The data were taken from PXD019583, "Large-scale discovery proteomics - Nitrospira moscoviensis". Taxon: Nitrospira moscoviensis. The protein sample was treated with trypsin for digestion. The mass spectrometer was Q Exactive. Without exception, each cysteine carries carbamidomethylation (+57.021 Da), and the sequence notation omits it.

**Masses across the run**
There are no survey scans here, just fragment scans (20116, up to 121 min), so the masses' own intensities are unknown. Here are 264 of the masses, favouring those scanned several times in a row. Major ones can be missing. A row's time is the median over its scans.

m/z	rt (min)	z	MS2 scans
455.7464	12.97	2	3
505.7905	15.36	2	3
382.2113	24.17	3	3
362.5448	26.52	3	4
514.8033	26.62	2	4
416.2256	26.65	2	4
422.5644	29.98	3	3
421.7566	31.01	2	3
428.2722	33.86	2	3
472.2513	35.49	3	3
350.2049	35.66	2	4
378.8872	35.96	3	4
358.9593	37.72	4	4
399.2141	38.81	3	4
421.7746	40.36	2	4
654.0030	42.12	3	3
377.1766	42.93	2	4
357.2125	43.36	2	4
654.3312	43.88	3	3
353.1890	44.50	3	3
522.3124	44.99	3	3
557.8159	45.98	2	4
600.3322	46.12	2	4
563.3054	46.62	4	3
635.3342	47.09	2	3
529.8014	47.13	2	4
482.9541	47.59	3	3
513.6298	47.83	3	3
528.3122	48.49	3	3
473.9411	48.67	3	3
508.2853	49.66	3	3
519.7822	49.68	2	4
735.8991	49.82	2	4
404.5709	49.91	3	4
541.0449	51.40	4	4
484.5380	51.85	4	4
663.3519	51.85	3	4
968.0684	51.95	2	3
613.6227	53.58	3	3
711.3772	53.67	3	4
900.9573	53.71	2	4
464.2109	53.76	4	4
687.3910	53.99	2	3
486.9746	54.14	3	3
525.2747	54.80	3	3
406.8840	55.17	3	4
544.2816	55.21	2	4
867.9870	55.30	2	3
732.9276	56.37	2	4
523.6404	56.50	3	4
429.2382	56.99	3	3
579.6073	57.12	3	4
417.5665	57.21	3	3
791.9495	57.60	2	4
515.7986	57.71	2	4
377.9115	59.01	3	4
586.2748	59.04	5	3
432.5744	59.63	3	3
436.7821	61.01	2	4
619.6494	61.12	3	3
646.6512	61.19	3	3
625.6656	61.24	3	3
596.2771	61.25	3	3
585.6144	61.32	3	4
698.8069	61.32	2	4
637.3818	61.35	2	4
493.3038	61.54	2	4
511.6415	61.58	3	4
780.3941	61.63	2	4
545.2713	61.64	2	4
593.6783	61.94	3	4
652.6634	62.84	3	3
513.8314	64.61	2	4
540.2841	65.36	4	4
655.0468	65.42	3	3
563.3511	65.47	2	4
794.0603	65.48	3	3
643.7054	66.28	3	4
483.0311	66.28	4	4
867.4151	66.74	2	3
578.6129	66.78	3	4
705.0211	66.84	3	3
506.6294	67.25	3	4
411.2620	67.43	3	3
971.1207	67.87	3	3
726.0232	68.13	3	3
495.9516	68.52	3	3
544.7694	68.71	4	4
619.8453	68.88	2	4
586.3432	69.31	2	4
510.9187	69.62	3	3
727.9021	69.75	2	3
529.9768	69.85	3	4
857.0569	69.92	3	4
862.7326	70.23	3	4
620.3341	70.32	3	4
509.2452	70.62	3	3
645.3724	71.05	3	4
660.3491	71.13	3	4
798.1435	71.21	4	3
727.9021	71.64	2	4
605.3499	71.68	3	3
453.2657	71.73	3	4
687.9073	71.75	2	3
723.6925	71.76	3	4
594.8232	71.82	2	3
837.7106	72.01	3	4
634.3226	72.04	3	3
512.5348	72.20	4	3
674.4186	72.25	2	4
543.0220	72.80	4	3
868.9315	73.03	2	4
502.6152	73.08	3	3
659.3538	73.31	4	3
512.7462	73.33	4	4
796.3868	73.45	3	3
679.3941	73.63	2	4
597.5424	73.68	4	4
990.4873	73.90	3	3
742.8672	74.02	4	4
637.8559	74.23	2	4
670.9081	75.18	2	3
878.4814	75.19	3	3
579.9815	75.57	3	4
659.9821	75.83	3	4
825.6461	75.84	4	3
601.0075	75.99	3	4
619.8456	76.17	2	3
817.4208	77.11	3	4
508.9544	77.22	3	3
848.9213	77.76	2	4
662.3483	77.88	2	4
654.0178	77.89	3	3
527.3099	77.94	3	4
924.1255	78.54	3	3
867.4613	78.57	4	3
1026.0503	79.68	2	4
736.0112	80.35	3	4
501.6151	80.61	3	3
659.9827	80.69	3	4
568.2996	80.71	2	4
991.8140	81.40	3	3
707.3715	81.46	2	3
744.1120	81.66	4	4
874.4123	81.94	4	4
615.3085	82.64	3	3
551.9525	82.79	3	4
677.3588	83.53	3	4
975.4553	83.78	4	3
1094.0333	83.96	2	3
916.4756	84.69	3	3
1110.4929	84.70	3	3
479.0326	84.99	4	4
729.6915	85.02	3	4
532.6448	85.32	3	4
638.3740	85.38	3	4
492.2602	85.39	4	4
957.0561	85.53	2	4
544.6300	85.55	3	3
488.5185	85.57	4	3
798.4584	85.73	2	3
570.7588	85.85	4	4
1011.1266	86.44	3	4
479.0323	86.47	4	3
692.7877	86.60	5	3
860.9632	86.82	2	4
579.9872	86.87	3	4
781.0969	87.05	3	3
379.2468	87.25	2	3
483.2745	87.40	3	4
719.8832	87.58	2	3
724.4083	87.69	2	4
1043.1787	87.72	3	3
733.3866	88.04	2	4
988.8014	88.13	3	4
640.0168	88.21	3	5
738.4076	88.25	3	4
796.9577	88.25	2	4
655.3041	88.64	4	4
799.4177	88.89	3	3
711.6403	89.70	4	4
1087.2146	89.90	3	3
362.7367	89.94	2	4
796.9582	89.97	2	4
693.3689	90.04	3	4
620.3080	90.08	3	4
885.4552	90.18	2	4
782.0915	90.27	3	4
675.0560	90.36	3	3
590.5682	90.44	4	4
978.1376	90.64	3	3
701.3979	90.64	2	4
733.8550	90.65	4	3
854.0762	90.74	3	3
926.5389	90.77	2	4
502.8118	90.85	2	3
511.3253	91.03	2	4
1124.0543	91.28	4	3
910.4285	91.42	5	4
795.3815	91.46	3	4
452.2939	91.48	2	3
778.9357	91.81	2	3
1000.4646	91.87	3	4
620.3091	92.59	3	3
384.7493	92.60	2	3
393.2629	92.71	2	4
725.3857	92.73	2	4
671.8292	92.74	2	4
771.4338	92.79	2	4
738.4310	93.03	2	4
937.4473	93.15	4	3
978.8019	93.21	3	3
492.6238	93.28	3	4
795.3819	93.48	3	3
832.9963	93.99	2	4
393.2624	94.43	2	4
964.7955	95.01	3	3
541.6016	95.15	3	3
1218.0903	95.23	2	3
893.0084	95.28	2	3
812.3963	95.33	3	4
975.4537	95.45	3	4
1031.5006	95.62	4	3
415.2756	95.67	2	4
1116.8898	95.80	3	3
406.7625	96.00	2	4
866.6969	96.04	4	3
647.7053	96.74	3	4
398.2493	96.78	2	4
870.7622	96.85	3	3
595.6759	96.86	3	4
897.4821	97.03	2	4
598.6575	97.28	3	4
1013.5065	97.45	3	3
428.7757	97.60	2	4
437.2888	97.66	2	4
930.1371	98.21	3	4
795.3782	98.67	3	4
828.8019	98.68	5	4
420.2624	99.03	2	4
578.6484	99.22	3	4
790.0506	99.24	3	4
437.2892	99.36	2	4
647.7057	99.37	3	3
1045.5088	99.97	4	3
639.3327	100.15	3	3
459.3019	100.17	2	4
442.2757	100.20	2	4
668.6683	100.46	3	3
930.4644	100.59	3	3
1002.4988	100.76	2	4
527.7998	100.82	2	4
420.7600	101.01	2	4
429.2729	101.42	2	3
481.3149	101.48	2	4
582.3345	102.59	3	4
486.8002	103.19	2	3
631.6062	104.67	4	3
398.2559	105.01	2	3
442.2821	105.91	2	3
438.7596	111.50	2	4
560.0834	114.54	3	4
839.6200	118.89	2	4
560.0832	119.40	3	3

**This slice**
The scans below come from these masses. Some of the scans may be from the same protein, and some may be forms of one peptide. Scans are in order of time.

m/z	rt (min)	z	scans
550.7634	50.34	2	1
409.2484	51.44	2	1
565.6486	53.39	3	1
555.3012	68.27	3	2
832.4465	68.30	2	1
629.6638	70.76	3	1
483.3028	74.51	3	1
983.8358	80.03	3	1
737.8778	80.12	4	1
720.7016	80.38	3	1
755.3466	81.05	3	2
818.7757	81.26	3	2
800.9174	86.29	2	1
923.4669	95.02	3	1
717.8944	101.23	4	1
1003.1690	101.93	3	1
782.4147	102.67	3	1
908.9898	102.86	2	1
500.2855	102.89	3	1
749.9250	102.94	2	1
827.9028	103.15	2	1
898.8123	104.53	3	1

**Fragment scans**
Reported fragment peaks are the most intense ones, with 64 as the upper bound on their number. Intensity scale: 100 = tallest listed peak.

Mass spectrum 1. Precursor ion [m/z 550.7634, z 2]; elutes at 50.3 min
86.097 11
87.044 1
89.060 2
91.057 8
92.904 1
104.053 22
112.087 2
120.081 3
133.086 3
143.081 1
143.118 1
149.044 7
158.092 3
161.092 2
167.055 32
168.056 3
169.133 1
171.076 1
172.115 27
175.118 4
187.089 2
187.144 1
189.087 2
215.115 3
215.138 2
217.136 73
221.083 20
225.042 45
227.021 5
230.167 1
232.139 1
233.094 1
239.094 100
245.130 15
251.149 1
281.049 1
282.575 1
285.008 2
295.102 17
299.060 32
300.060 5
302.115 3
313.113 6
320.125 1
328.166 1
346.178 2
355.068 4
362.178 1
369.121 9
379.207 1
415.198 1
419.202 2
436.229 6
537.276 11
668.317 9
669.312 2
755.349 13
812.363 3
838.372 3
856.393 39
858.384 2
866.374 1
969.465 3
Suggested sequence: MITSMTGFGR [secure]
Protein: Stress-induced protein (NITMOv2_2080, A0A0K2GD28)
Identified fragments:
m/z 175.118: y1
m/z 232.139: y2
m/z 379.207: y3
m/z 436.229: y4
m/z 537.276: y5
m/z 668.317: y6
m/z 755.349: y7
m/z 856.393: y8
m/z 245.130: b2
m/z 346.178: b3
m/z 158.092: y1-NH3
m/z 215.115: y2-NH3
m/z 362.178: y3-NH3
m/z 419.202: y4-NH3
m/z 328.166: b3-H2O
m/z 415.198: b4-H2O
m/z 217.136: a2
m/z 302.115: internal TSM-H2O
m/z 320.125: internal TSM
m/z 86.097: Imm-L/I
m/z 104.053: Imm-M
m/z 112.087: Imm-R-NH3
m/z 120.081: Imm-F

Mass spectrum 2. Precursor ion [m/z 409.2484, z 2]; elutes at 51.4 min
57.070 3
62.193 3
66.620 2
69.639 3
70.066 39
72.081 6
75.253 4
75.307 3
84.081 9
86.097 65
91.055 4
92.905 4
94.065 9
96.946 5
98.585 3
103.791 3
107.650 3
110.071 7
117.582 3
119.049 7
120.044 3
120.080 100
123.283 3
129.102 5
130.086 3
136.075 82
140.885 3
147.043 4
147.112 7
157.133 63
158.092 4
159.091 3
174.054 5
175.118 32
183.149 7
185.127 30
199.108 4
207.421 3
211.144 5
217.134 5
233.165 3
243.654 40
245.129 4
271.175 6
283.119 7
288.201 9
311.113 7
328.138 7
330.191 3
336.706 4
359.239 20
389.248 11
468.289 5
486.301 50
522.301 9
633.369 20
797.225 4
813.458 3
Suggested sequence: ALFPTIR [secure]
Protein: Aspartate carbamoyltransferase (pyrB, A0A0K2GFI1)
Identified fragments:
m/z 175.118: y1
m/z 288.201: y2
m/z 389.248: y3
m/z 486.301: y4
m/z 243.654: y4++
m/z 633.369: y5
m/z 185.127: b2
m/z 158.092: y1-NH3
m/z 271.175: y2-NH3
m/z 468.289: y4-H2O
m/z 157.133: a2
m/z 199.108: internal PT
m/z 217.134: internal FP-CO
m/z 245.129: internal FP
m/z 70.066: Imm-P
m/z 86.097: Imm-L/I
m/z 120.080: Imm-F

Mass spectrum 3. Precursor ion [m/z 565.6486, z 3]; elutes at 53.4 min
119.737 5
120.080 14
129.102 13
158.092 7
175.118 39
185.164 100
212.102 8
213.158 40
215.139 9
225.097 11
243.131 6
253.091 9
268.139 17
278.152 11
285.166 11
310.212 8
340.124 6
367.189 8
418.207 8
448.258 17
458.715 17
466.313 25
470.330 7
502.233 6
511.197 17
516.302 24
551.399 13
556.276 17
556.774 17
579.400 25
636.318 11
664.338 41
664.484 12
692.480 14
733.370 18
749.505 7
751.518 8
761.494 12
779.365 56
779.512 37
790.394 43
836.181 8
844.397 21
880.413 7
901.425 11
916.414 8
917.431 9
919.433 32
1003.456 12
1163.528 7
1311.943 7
Suggested sequence: RPVLILSHDVFNER [secure]
Protein: mRNA interferase (NITMOv2_0790, A0A0K2G8G0)
Identified fragments:
m/z 175.118: y1
m/z 418.207: y3
m/z 664.338: y5
m/z 779.365: y6
m/z 916.414: y7
m/z 458.715: y7++
m/z 1003.456: y8
m/z 502.233: y8++
m/z 466.313: b4
m/z 579.400: b5
m/z 692.480: b6
m/z 779.512: b7
m/z 516.302: b9++
m/z 158.092: y1-NH3
m/z 761.494: b7-H2O
m/z 551.399: a5
m/z 664.484: a6
m/z 751.518: a7
m/z 310.212: internal PVL
m/z 340.124: internal SHD
m/z 120.080: Imm-F
Likely interfering peptide: VLEGPGMGLMK [z=2] - b2 213.158, y2 278.152, y4 448.258, y6 636.318, y7 733.370, y8 790.394, y9 919.433

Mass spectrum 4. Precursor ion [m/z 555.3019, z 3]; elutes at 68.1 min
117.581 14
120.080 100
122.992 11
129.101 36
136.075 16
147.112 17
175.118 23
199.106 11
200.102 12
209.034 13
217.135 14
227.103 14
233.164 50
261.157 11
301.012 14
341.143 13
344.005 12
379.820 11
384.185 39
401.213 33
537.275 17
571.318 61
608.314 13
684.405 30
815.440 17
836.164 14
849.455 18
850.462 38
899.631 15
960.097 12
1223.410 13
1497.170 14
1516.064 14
Suggested sequence: LASHQLAQMLGIPER [probable]
Protein: Transcriptional regulator (NITMOv2_4836, A0A0K2GK19)
Identified fragments:
m/z 175.118: y1
m/z 401.213: y3
m/z 571.318: y5
m/z 684.405: y6
m/z 815.440: y7
m/z 537.275: b5
m/z 849.455: b8
m/z 384.185: y3-NH3

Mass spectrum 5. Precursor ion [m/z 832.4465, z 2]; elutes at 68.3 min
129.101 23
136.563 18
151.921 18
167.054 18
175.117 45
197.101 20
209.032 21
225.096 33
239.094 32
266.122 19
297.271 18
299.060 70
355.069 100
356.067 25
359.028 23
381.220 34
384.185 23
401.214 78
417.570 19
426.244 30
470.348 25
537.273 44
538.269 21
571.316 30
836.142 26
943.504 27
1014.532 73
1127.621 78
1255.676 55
Same neutral mass as scan 4, in a different charge state and at about the same time. Shared peaks include that scan's b5, y1, y3 and y5.
Suggested sequence: LASHQLAQMLGIPER [secure]
Protein: Transcriptional regulator (NITMOv2_4836, A0A0K2GK19)
Identified fragments:
m/z 175.117: y1
m/z 401.214: y3
m/z 571.316: y5
m/z 943.504: y8
m/z 1014.532: y9
m/z 1127.621: y10
m/z 1255.676: y11
m/z 537.273: b5
m/z 384.185: y3-NH3
m/z 197.101: internal SH-CO
m/z 225.096: internal SH
m/z 266.122: internal HQ

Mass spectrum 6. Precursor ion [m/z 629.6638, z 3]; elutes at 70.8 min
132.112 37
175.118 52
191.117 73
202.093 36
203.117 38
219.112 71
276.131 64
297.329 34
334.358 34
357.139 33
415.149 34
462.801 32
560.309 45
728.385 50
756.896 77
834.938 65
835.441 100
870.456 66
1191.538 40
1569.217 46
Suggested sequence: FAGVGNIAAQVLNGDERR [probable]
Protein: Putative anti-sigma regulatory factor, serine/threonine protein kinase (NITMOv2_2684, A0A0K2GDR4)
Identified fragments:
m/z 175.118: y1
m/z 728.385: y13++
m/z 756.896: y14++
m/z 834.938: y16++
m/z 870.456: y17++
m/z 219.112: b2
m/z 276.131: b3
m/z 191.117: a2
m/z 835.441: y16++ M+1

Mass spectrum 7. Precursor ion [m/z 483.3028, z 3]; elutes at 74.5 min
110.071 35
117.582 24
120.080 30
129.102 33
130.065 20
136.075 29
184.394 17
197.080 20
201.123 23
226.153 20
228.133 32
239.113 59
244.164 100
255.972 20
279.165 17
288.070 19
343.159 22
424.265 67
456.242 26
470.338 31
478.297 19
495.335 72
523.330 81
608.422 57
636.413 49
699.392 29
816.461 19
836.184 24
Suggested sequence: RPGLVLLDINLPK [probable]
Protein: Response regulator rcp1 (rcp, A0A0K2GFC4)
Identified fragments:
m/z 244.164: y2
m/z 699.392: y6
m/z 424.265: b4
m/z 523.330: b5
m/z 636.413: b6
m/z 129.102: y1-H2O
m/z 226.153: y2-H2O
m/z 495.335: a5
m/z 608.422: a6
m/z 343.159: internal DIN
m/z 456.242: internal LDIN

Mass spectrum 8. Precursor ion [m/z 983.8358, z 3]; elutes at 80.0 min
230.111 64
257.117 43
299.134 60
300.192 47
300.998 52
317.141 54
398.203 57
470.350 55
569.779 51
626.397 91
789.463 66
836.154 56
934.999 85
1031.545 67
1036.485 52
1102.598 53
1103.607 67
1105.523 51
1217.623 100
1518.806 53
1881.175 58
Suggested sequence: TQSVLVLHSDGIGTHWDANQYPGLLAR isolated at M+1 [probable]
Protein: Putative anti-sigma regulatory factor, serine/threonine protein kinase (NITMOv2_2684, A0A0K2GDR4)
Identified fragments:
m/z 626.397: y6
m/z 789.463: y7
m/z 1031.545: y9
m/z 1102.598: y10
m/z 1217.623: y11
m/z 230.111: b2
m/z 317.141: b3
m/z 299.134: b3-H2O
m/z 398.203: b4-H2O
m/z 300.192: internal SVL
m/z 1103.607: y10 M+1

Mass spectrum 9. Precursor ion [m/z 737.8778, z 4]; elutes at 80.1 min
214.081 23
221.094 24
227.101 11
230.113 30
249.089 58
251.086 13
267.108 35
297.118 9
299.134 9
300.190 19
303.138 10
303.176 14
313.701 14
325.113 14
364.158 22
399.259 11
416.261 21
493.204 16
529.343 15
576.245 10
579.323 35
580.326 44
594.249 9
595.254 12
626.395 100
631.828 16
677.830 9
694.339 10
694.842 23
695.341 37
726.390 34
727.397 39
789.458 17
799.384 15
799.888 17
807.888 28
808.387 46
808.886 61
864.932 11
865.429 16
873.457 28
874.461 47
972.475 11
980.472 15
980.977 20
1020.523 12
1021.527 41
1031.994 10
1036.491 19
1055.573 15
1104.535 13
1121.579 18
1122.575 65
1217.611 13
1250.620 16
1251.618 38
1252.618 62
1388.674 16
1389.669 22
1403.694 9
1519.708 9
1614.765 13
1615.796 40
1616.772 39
Suggested sequence: TQSVLVLHSDGIGTHWDANQYPGLLAR [probable]
Protein: Putative anti-sigma regulatory factor, serine/threonine protein kinase (NITMOv2_2684, A0A0K2GDR4)
Identified fragments:
m/z 529.343: y5
m/z 626.395: y6
m/z 313.701: y6++
m/z 789.458: y7
m/z 1217.611: y11
m/z 1403.694: y12
m/z 1104.535: y20++
m/z 230.113: b2
m/z 299.134: b3-H2O

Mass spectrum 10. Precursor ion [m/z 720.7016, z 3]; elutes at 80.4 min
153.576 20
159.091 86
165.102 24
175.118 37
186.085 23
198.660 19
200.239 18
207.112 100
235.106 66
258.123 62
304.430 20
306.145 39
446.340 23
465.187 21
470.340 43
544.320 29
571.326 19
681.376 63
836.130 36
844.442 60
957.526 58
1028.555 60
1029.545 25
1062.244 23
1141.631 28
Suggested sequence: AYAWLGQNDLALYHANLAR [secure]
Protein: Uncharacterized protein (NITMOv2_1002, A0A0K2G9A6)
Identified fragments:
m/z 175.118: y1
m/z 544.320: y5
m/z 681.376: y6
m/z 844.442: y7
m/z 957.526: y8
m/z 1028.555: y9
m/z 1141.631: y10
m/z 571.326: y10++
m/z 235.106: b2
m/z 306.145: b3
m/z 207.112: a2
m/z 186.085: internal GQ
m/z 258.123: internal AW
m/z 159.091: Imm-W

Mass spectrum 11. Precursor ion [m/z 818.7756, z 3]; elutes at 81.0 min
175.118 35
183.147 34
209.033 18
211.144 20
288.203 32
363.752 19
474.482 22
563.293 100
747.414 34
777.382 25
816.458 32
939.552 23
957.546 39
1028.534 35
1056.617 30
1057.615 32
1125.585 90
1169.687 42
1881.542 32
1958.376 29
Suggested sequence: LPQHGLTPIVICPPDGALSAELR [probable]
Protein: Putative Glycosyl transferase group 1 (NITMOv2_3514, A0A0K2GG46)
Identified fragments:
m/z 175.118: y1
m/z 288.203: y2
m/z 816.458: y8
m/z 1028.534: y10
m/z 1125.585: y11
m/z 563.293: y11++
m/z 211.144: b2
m/z 747.414: b7
m/z 957.546: b9
m/z 1056.617: b10
m/z 1169.687: b11
m/z 183.147: a2
m/z 1057.615: b10 M+1

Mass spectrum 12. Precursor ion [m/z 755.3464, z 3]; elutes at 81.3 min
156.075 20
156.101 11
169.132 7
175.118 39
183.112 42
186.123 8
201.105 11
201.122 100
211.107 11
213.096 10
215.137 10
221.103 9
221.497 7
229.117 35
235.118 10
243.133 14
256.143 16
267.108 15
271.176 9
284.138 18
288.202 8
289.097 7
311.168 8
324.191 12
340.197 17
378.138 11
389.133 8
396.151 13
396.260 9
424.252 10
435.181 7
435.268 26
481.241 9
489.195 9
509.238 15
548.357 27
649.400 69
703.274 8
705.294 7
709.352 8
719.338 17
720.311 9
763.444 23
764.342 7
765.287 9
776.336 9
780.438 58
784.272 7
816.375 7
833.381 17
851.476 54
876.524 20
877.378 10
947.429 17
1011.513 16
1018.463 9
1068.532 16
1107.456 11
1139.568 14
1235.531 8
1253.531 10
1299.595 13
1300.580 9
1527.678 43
Suggested sequence: EVLEEHPMCAGCAMTLFIR [secure]
Protein: 2-oxoacid:ferredoxin oxidoreductase, beta subunit (forB, A0A0K2G8D4)
Identified fragments:
m/z 175.118: y1
m/z 288.202: y2
m/z 435.268: y3
m/z 548.357: y4
m/z 649.400: y5
m/z 780.438: y6
m/z 851.476: y7
m/z 1011.513: y8
m/z 1068.532: y9
m/z 1139.568: y10
m/z 1299.595: y11
m/z 1527.678: y13
m/z 764.342: y13++
m/z 1018.463: y17++
m/z 229.117: b2
m/z 1253.531: b11
m/z 271.176: y2-NH3
m/z 211.107: b2-H2O
m/z 324.191: b3-H2O
m/z 719.338: b6-H2O
m/z 816.375: b7-H2O
m/z 947.429: b8-H2O
m/z 1107.456: b9-H2O
m/z 1235.531: b11-H2O
m/z 201.122: a2
m/z 215.137: internal TL
m/z 235.118: internal HP
m/z 243.133: internal LE
m/z 267.108: internal EH
m/z 289.097: internal CAG
m/z 378.138: internal EEH-H2O
m/z 396.151: internal EEH

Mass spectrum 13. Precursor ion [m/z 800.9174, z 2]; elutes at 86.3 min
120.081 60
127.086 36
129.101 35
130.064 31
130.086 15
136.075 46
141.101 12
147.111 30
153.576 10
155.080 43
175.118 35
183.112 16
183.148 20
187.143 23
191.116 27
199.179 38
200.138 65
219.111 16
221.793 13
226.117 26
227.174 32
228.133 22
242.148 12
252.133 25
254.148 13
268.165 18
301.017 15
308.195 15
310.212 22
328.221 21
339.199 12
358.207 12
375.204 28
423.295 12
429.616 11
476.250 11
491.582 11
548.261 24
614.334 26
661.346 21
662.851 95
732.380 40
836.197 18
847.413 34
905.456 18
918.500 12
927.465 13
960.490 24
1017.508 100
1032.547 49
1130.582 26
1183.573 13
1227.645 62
Suggested sequence: AFGPPLGLDALAAACR isolated at M+1 [secure]
Protein: Thiamine-phosphate synthase (thiE, A0A0K2GG85)
Identified fragments:
m/z 175.118: y1
m/z 548.261: y5
m/z 661.346: y6
m/z 732.380: y7
m/z 847.413: y8
m/z 960.490: y9
m/z 1017.508: y10
m/z 1130.582: y11
m/z 1227.645: y12
m/z 614.334: y12++
m/z 662.851: y13++
m/z 219.111: b2
m/z 191.116: a2
m/z 127.086: internal GP-CO
m/z 155.080: internal GP
m/z 252.133: internal GPP
m/z 268.165: internal PLG
m/z 308.195: internal PPL
m/z 120.081: Imm-F

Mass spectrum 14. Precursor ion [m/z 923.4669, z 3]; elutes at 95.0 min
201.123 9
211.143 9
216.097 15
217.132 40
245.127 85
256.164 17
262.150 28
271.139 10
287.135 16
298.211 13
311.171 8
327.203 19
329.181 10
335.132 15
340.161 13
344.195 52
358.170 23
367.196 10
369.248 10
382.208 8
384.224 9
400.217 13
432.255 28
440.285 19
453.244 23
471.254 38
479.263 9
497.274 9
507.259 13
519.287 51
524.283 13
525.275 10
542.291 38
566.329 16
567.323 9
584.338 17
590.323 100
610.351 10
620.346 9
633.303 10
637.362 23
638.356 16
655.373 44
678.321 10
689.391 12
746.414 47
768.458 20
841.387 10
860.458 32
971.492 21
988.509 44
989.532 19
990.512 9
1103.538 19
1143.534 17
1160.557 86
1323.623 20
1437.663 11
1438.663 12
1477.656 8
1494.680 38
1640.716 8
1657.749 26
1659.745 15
Suggested sequence: LAISQAAIPFVYGNYGDQNGVASGLSR [secure]
Protein: 2-oxoacid:ferredoxin oxidoreductase, beta subunit (forB, A0A0K2G8D4)
Identified fragments:
m/z 262.150: y2
m/z 432.255: y4
m/z 519.287: y5
m/z 590.323: y6
m/z 689.391: y7
m/z 746.414: y8
m/z 860.458: y9
m/z 988.509: y10
m/z 1103.538: y11
m/z 1160.557: y12
m/z 1323.623: y13
m/z 1437.663: y14
m/z 1494.680: y15
m/z 1657.749: y16
m/z 298.211: b3
m/z 584.338: b6
m/z 655.373: b7
m/z 768.458: b8
m/z 971.492: y10-NH3
m/z 1143.534: y12-NH3
m/z 1477.656: y15-NH3
m/z 1640.716: y16-NH3
m/z 566.329: b6-H2O
m/z 637.362: b7-H2O
m/z 201.123: internal IS
m/z 211.143: internal IP
m/z 216.097: internal SQ
m/z 217.132: internal PF-CO
m/z 245.127: internal PF
m/z 256.164: internal AAI
m/z 271.139: internal QAA
m/z 287.135: internal SQA
m/z 311.171: internal ISQ-H2O
m/z 329.181: internal ISQ
m/z 335.132: internal YGN
m/z 344.195: internal PFV
m/z 358.170: internal SQAA
m/z 384.224: internal QAAI
m/z 400.217: internal AISQ
m/z 507.259: internal PFVY
m/z 678.321: internal PFVYGN
m/z 1438.663: y14 M+1

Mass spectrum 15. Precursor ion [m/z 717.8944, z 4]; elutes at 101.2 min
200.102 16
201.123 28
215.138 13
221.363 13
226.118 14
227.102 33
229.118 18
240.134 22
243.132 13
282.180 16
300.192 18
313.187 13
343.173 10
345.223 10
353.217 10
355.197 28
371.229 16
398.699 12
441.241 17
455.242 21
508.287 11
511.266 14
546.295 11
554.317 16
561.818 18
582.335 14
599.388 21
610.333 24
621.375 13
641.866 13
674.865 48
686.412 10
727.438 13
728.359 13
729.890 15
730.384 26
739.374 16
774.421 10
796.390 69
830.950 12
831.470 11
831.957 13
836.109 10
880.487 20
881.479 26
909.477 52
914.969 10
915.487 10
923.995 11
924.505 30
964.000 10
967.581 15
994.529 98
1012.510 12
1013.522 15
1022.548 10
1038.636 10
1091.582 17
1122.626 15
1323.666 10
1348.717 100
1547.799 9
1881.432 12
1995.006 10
Suggested sequence: GREPAVEGLLSVLAQPEKPFELYGLR [secure]
Protein: Uncharacterized protein (NITMOv2_1002, A0A0K2G9A6)
Identified fragments:
m/z 345.223: y3
m/z 508.287: y4
m/z 621.375: y5
m/z 994.529: y8
m/z 1122.626: y9
m/z 561.818: y9++
m/z 1348.717: y11
m/z 674.865: y11++
m/z 1547.799: y13
m/z 774.421: y13++
m/z 830.950: y14++
m/z 554.317: y14+++
m/z 880.487: y15++
m/z 923.995: y16++
m/z 343.173: b3
m/z 511.266: b5
m/z 610.333: b6
m/z 739.374: b7
m/z 796.390: b8
m/z 398.699: b8++
m/z 909.477: b9
m/z 455.242: b9++
m/z 1022.548: b10
m/z 729.890: y12-H2O++
m/z 730.384: y12-NH3++
m/z 915.487: y16-NH3++
m/z 1091.582: b11-H2O
m/z 546.295: b11-H2O++
m/z 582.335: a6
m/z 881.479: a9
m/z 200.102: internal AQ
m/z 201.123: internal LS
m/z 215.138: internal EL-CO
m/z 226.118: internal QP
m/z 227.102: internal EP
m/z 229.118: internal VE
m/z 243.132: internal EL
m/z 282.180: internal LSV-H2O
m/z 300.192: internal LSV
m/z 313.187: internal LAQ
m/z 355.197: internal PEK
m/z 371.229: internal GLLS
m/z 728.359: internal PEKPFE

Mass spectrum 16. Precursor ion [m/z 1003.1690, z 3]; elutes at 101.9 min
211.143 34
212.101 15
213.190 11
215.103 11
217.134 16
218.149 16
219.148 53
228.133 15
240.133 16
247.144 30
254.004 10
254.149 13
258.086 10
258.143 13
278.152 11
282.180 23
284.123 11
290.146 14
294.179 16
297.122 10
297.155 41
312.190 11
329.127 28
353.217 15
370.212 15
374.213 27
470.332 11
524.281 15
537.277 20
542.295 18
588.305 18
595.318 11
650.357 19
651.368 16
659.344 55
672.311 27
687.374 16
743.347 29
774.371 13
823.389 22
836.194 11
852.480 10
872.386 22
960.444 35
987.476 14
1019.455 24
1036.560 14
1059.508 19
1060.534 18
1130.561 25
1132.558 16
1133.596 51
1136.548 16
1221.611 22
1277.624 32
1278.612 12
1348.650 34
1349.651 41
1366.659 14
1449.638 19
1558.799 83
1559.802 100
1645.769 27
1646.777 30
Suggested sequence: FVTPLTFEVLSGAPVTTDLFEAHQEMK [probable]
Protein: Coenzyme A biosynthesis bifunctional protein CoaBC (coaBC, A0A0K2GCB7)
Identified fragments:
m/z 278.152: y2
m/z 672.311: y5
m/z 743.347: y6
m/z 872.386: y7
m/z 1019.455: y8
m/z 1132.558: y9
m/z 1449.638: y12
m/z 1645.769: y14
m/z 823.389: y14++
m/z 987.476: y18++
m/z 247.144: b2
m/z 219.148: a2
m/z 1646.777: y14 M+1
Likely interfering peptide: AGMSVPIAFAVWDGANIER [z=2] - y6 659.344, y7 774.371, y8 960.444, y11 1277.624, y12 1348.650, y14 1558.799

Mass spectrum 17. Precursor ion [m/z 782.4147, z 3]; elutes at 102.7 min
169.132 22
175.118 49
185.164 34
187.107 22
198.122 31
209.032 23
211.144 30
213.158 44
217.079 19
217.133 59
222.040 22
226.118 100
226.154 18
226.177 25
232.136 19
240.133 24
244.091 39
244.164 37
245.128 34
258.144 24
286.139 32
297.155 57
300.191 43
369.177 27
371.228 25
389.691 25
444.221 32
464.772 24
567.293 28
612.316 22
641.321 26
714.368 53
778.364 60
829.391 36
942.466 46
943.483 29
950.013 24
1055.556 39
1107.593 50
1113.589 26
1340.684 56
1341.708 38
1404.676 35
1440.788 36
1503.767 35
Suggested sequence: FPQASVLVVGDLILDHYVM[Oxidation]GR [probable]
Protein: D-beta-D-heptose 7-phosphate kinase, domain I of bifunctional protein HldE (rfaEa, A0A0K2GFG7)
Identified fragments:
m/z 175.118: y1
m/z 778.364: y6
m/z 389.691: y6++
m/z 1404.676: y12
m/z 1503.767: y13
m/z 245.128: b2
m/z 444.221: b4
m/z 1113.589: b11
m/z 714.368: y6-CH4SO
m/z 829.391: y7-CH4SO
m/z 1055.556: y9-CH4SO
m/z 1340.684: y12-CH4SO
m/z 612.316: b6-H2O
m/z 217.133: a2
m/z 240.133: internal ASV-H2O
m/z 258.144: internal ASV
m/z 286.139: internal GDL
m/z 297.155: internal PQA
m/z 300.191: internal SVL
m/z 371.228: internal ASVL

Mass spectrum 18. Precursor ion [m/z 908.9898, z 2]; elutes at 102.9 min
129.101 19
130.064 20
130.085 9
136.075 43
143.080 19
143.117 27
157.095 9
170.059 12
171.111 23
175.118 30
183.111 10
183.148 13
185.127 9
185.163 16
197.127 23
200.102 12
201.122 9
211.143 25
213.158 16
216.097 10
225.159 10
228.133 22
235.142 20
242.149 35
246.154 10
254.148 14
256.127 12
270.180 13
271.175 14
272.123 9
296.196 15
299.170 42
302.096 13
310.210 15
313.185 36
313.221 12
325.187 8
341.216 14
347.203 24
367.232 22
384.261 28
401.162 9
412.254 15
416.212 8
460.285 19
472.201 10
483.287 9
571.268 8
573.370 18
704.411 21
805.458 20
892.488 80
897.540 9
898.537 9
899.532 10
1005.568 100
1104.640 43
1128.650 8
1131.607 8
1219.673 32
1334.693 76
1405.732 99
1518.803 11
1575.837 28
Suggested sequence: AAVGLADDVLSTMLLTAR [secure]
Protein: Coenzyme A biosynthesis bifunctional protein CoaBC (coaBC, A0A0K2GCB7)
Identified fragments:
m/z 175.118: y1
m/z 246.154: y2
m/z 347.203: y3
m/z 460.285: y4
m/z 573.370: y5
m/z 704.411: y6
m/z 805.458: y7
m/z 892.488: y8
m/z 1005.568: y9
m/z 1104.640: y10
m/z 1219.673: y11
m/z 1334.693: y12
m/z 1405.732: y13
m/z 1518.803: y14
m/z 1575.837: y15
m/z 143.080: b2
m/z 242.149: b3
m/z 299.170: b4
m/z 412.254: b5
m/z 483.287: b6
m/z 271.175: a4
m/z 384.261: a5
m/z 129.101: internal VG-CO
m/z 143.117: internal AV-CO
m/z 157.095: internal VG
m/z 171.111: internal AV
m/z 183.111: internal LS-H2O
m/z 185.127: internal LA
m/z 185.163: internal VL-CO
m/z 201.122: internal LS
m/z 213.158: internal VL
m/z 228.133: internal AVG
m/z 270.180: internal VGL
m/z 302.096: internal ADD
m/z 341.216: internal AVGL
m/z 401.162: internal ADDV

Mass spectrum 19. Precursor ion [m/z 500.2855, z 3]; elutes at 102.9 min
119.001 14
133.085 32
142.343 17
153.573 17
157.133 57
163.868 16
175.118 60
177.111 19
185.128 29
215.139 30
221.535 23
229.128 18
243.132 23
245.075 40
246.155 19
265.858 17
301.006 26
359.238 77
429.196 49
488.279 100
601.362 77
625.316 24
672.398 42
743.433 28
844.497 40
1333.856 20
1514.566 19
Suggested sequence: LADELLTAALELAR [secure]
Protein: Coenzyme A biosynthesis bifunctional protein CoaBC (coaBC, A0A0K2GCB7)
Identified fragments:
m/z 175.118: y1
m/z 246.155: y2
m/z 359.238: y3
m/z 488.279: y4
m/z 601.362: y5
m/z 672.398: y6
m/z 743.433: y7
m/z 185.128: b2
m/z 429.196: b4
m/z 229.128: y2-NH3
m/z 157.133: a2
m/z 215.139: internal LT
m/z 243.132: internal EL
m/z 245.075: internal DE

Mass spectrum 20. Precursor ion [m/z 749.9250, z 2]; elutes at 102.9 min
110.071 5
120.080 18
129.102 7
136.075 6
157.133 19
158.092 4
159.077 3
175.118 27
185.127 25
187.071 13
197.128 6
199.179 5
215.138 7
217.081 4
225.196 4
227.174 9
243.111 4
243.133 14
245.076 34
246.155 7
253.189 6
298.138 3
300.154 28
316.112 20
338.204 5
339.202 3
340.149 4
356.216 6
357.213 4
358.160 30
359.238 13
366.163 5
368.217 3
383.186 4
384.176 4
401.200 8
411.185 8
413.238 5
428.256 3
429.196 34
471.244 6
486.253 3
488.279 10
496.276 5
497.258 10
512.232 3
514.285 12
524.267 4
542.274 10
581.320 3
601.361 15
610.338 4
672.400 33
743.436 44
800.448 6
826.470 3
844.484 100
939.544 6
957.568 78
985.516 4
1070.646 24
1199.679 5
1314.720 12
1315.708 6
The same neutral mass as scan 19, at another charge and at about the same time. Recurring here: that scan's b4, y1, y2, y3, y4, y5, y6 and y7.
Suggested sequence: LADELLTAALELAR [secure]
Protein: Coenzyme A biosynthesis bifunctional protein CoaBC (coaBC, A0A0K2GCB7)
Identified fragments:
m/z 175.118: y1
m/z 246.155: y2
m/z 359.238: y3
m/z 488.279: y4
m/z 601.361: y5
m/z 672.400: y6
m/z 743.436: y7
m/z 844.484: y8
m/z 957.568: y9
m/z 1070.646: y10
m/z 1314.720: y12
m/z 185.127: b2
m/z 300.154: b3
m/z 429.196: b4
m/z 542.274: b5
m/z 158.092: y1-NH3
m/z 826.470: y8-H2O
m/z 411.185: b4-H2O
m/z 524.267: b5-H2O
m/z 157.133: a2
m/z 401.200: a4
m/z 514.285: a5
m/z 159.077: internal AD-CO
m/z 187.071: internal AD
m/z 197.128: internal LT-H2O
m/z 199.179: internal LL-CO
m/z 215.138: internal LT
m/z 217.081: internal DE-CO
m/z 227.174: internal LL
m/z 243.133: internal EL
m/z 245.076: internal DE
m/z 316.112: internal ADE
m/z 338.204: internal ELL-H2O
m/z 340.149: internal DEL-H2O
m/z 356.216: internal ELL
m/z 357.213: internal LTAA
m/z 358.160: internal DEL
m/z 471.244: internal DELL

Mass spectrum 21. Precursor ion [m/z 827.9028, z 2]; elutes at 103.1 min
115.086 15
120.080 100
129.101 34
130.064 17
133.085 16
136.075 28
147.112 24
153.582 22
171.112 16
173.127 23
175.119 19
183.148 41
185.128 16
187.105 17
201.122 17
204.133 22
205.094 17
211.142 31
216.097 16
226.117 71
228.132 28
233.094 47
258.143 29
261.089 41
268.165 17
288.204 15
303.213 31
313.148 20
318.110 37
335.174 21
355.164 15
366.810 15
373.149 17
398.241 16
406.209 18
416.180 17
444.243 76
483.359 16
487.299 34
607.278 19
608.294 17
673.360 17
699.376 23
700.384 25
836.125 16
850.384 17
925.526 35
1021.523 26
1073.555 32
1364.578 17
Suggested sequence: MEGFGIAVIEAMAMGK [probable]
Protein: Putative Glycosyl transferase group 1 (NITMOv2_3514, A0A0K2GG46)
Identified fragments:
m/z 147.112: y1
m/z 204.133: y2
m/z 335.174: y3
m/z 406.209: y4
m/z 261.089: b2
m/z 318.110: b3
m/z 129.101: y1-H2O
m/z 187.105: y2-NH3
m/z 233.094: a2
m/z 120.080: Imm-F

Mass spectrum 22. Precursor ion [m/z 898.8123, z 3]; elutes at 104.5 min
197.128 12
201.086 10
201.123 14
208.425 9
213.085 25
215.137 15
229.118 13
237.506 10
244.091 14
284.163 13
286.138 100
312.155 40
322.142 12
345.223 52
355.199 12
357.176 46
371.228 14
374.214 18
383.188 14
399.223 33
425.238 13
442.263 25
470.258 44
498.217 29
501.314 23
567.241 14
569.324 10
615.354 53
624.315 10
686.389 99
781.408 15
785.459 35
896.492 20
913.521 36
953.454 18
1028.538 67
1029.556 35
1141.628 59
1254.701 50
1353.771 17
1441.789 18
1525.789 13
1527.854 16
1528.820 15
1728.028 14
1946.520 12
Suggested sequence: GVEIAPDVADSLSSVILDQVANGVAVR [secure]
Protein: Aspartate carbamoyltransferase (pyrB, A0A0K2GFI1)
Identified fragments:
m/z 345.223: y3
m/z 501.314: y5
m/z 615.354: y6
m/z 686.389: y7
m/z 785.459: y8
m/z 913.521: y9
m/z 1028.538: y10
m/z 1141.628: y11
m/z 1254.701: y12
m/z 1353.771: y13
m/z 1527.854: y15
m/z 286.138: b3
m/z 399.223: b4
m/z 470.258: b5
m/z 781.408: b8
m/z 896.492: y9-NH3
m/z 371.228: a4
m/z 442.263: a5
m/z 201.123: internal SL
m/z 213.085: internal PD
m/z 229.118: internal VE
m/z 244.091: internal DQ
m/z 312.155: internal PDV
m/z 357.176: internal LDQ
m/z 383.188: internal APDV
m/z 498.217: internal PDVAD

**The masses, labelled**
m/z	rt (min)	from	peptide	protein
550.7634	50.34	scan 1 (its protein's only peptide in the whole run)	MITSMTGFGR	Stress-induced protein (A0A0K2GD28) (rests on one peptide)
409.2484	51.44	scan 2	ALFPTIR	pyrB
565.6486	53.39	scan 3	RPVLILSHDVFNER	mRNA interferase (A0A0K2G8G0)
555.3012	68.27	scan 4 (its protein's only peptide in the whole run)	LASHQLAQMLGIPER	Transcriptional regulator (A0A0K2GK19) (rests on one peptide)
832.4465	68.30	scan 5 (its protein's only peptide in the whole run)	LASHQLAQMLGIPER	Transcriptional regulator (A0A0K2GK19) (rests on one peptide)
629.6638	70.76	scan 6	FAGVGNIAAQVLNGDERR	Putative anti-sigma regulatory factor, serine/threonine protein kinase (A0A0K2GDR4)
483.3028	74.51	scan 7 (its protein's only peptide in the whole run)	RPGLVLLDINLPK	rcp (rests on one peptide)
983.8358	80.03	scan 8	TQSVLVLHSDGIGTHWDANQYPGLLAR isolated at M+1	Putative anti-sigma regulatory factor, serine/threonine protein kinase (A0A0K2GDR4)
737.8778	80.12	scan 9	TQSVLVLHSDGIGTHWDANQYPGLLAR	Putative anti-sigma regulatory factor, serine/threonine protein kinase (A0A0K2GDR4)
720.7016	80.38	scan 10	AYAWLGQNDLALYHANLAR	Uncharacterized protein (A0A0K2G9A6)
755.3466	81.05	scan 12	EVLEEHPMCAGCAMTLFIR	forB
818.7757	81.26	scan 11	LPQHGLTPIVICPPDGALSAELR	Putative Glycosyl transferase group 1 (A0A0K2GG46)
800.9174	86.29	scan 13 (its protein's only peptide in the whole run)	AFGPPLGLDALAAACR isolated at M+1	thiE (rests on one peptide)
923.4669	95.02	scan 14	LAISQAAIPFVYGNYGDQNGVASGLSR	forB
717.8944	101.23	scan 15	GREPAVEGLLSVLAQPEKPFELYGLR	Uncharacterized protein (A0A0K2G9A6)
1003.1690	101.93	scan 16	FVTPLTFEVLSGAPVTTDLFEAHQEMK	coaBC
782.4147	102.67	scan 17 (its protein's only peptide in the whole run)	FPQASVLVVGDLILDHYVM[Oxidation]GR	rfaEa (rests on one peptide)
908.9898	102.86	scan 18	AAVGLADDVLSTMLLTAR	coaBC
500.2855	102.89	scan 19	LADELLTAALELAR	coaBC
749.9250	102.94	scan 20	LADELLTAALELAR	coaBC
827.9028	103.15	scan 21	MEGFGIAVIEAMAMGK	Putative Glycosyl transferase group 1 (A0A0K2GG46)
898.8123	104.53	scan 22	GVEIAPDVADSLSSVILDQVANGVAVR	pyrB

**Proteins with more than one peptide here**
- Scans 2 and 22: 2 peptides of Aspartate carbamoyltransferase (pyrB, A0A0K2GFI1). These scans cover residues 232-238 and 269-295 of its 306 residues.
- Scans 6, 8 and 9: 2 peptides of Putative anti-sigma regulatory factor, serine/threonine protein kinase (NITMOv2_2684, A0A0K2GDR4). These scans cover residues 237-254 and 279-305 of its 334 residues.
- Scans 10 and 15: 2 peptides of Uncharacterized protein (NITMOv2_1002, A0A0K2G9A6). These scans cover residues 176-194 and 214-239 of its 526 residues.
- Scans 11 and 21: 2 peptides of Putative Glycosyl transferase group 1 (NITMOv2_3514, A0A0K2GG46). These scans cover residues 33-55 and 281-296 of its 385 residues.
- Scans 12 and 14: 2 peptides of 2-oxoacid:ferredoxin oxidoreductase, beta subunit (forB, A0A0K2G8D4). These scans cover residues 43-61 and 84-110 of its 299 residues.
- Scans 16, 18, 19 and 20: 3 peptides of Coenzyme A biosynthesis bifunctional protein CoaBC (coaBC, A0A0K2GCB7). These scans cover residues 54-80, 104-121 and 392-405 of its 417 residues.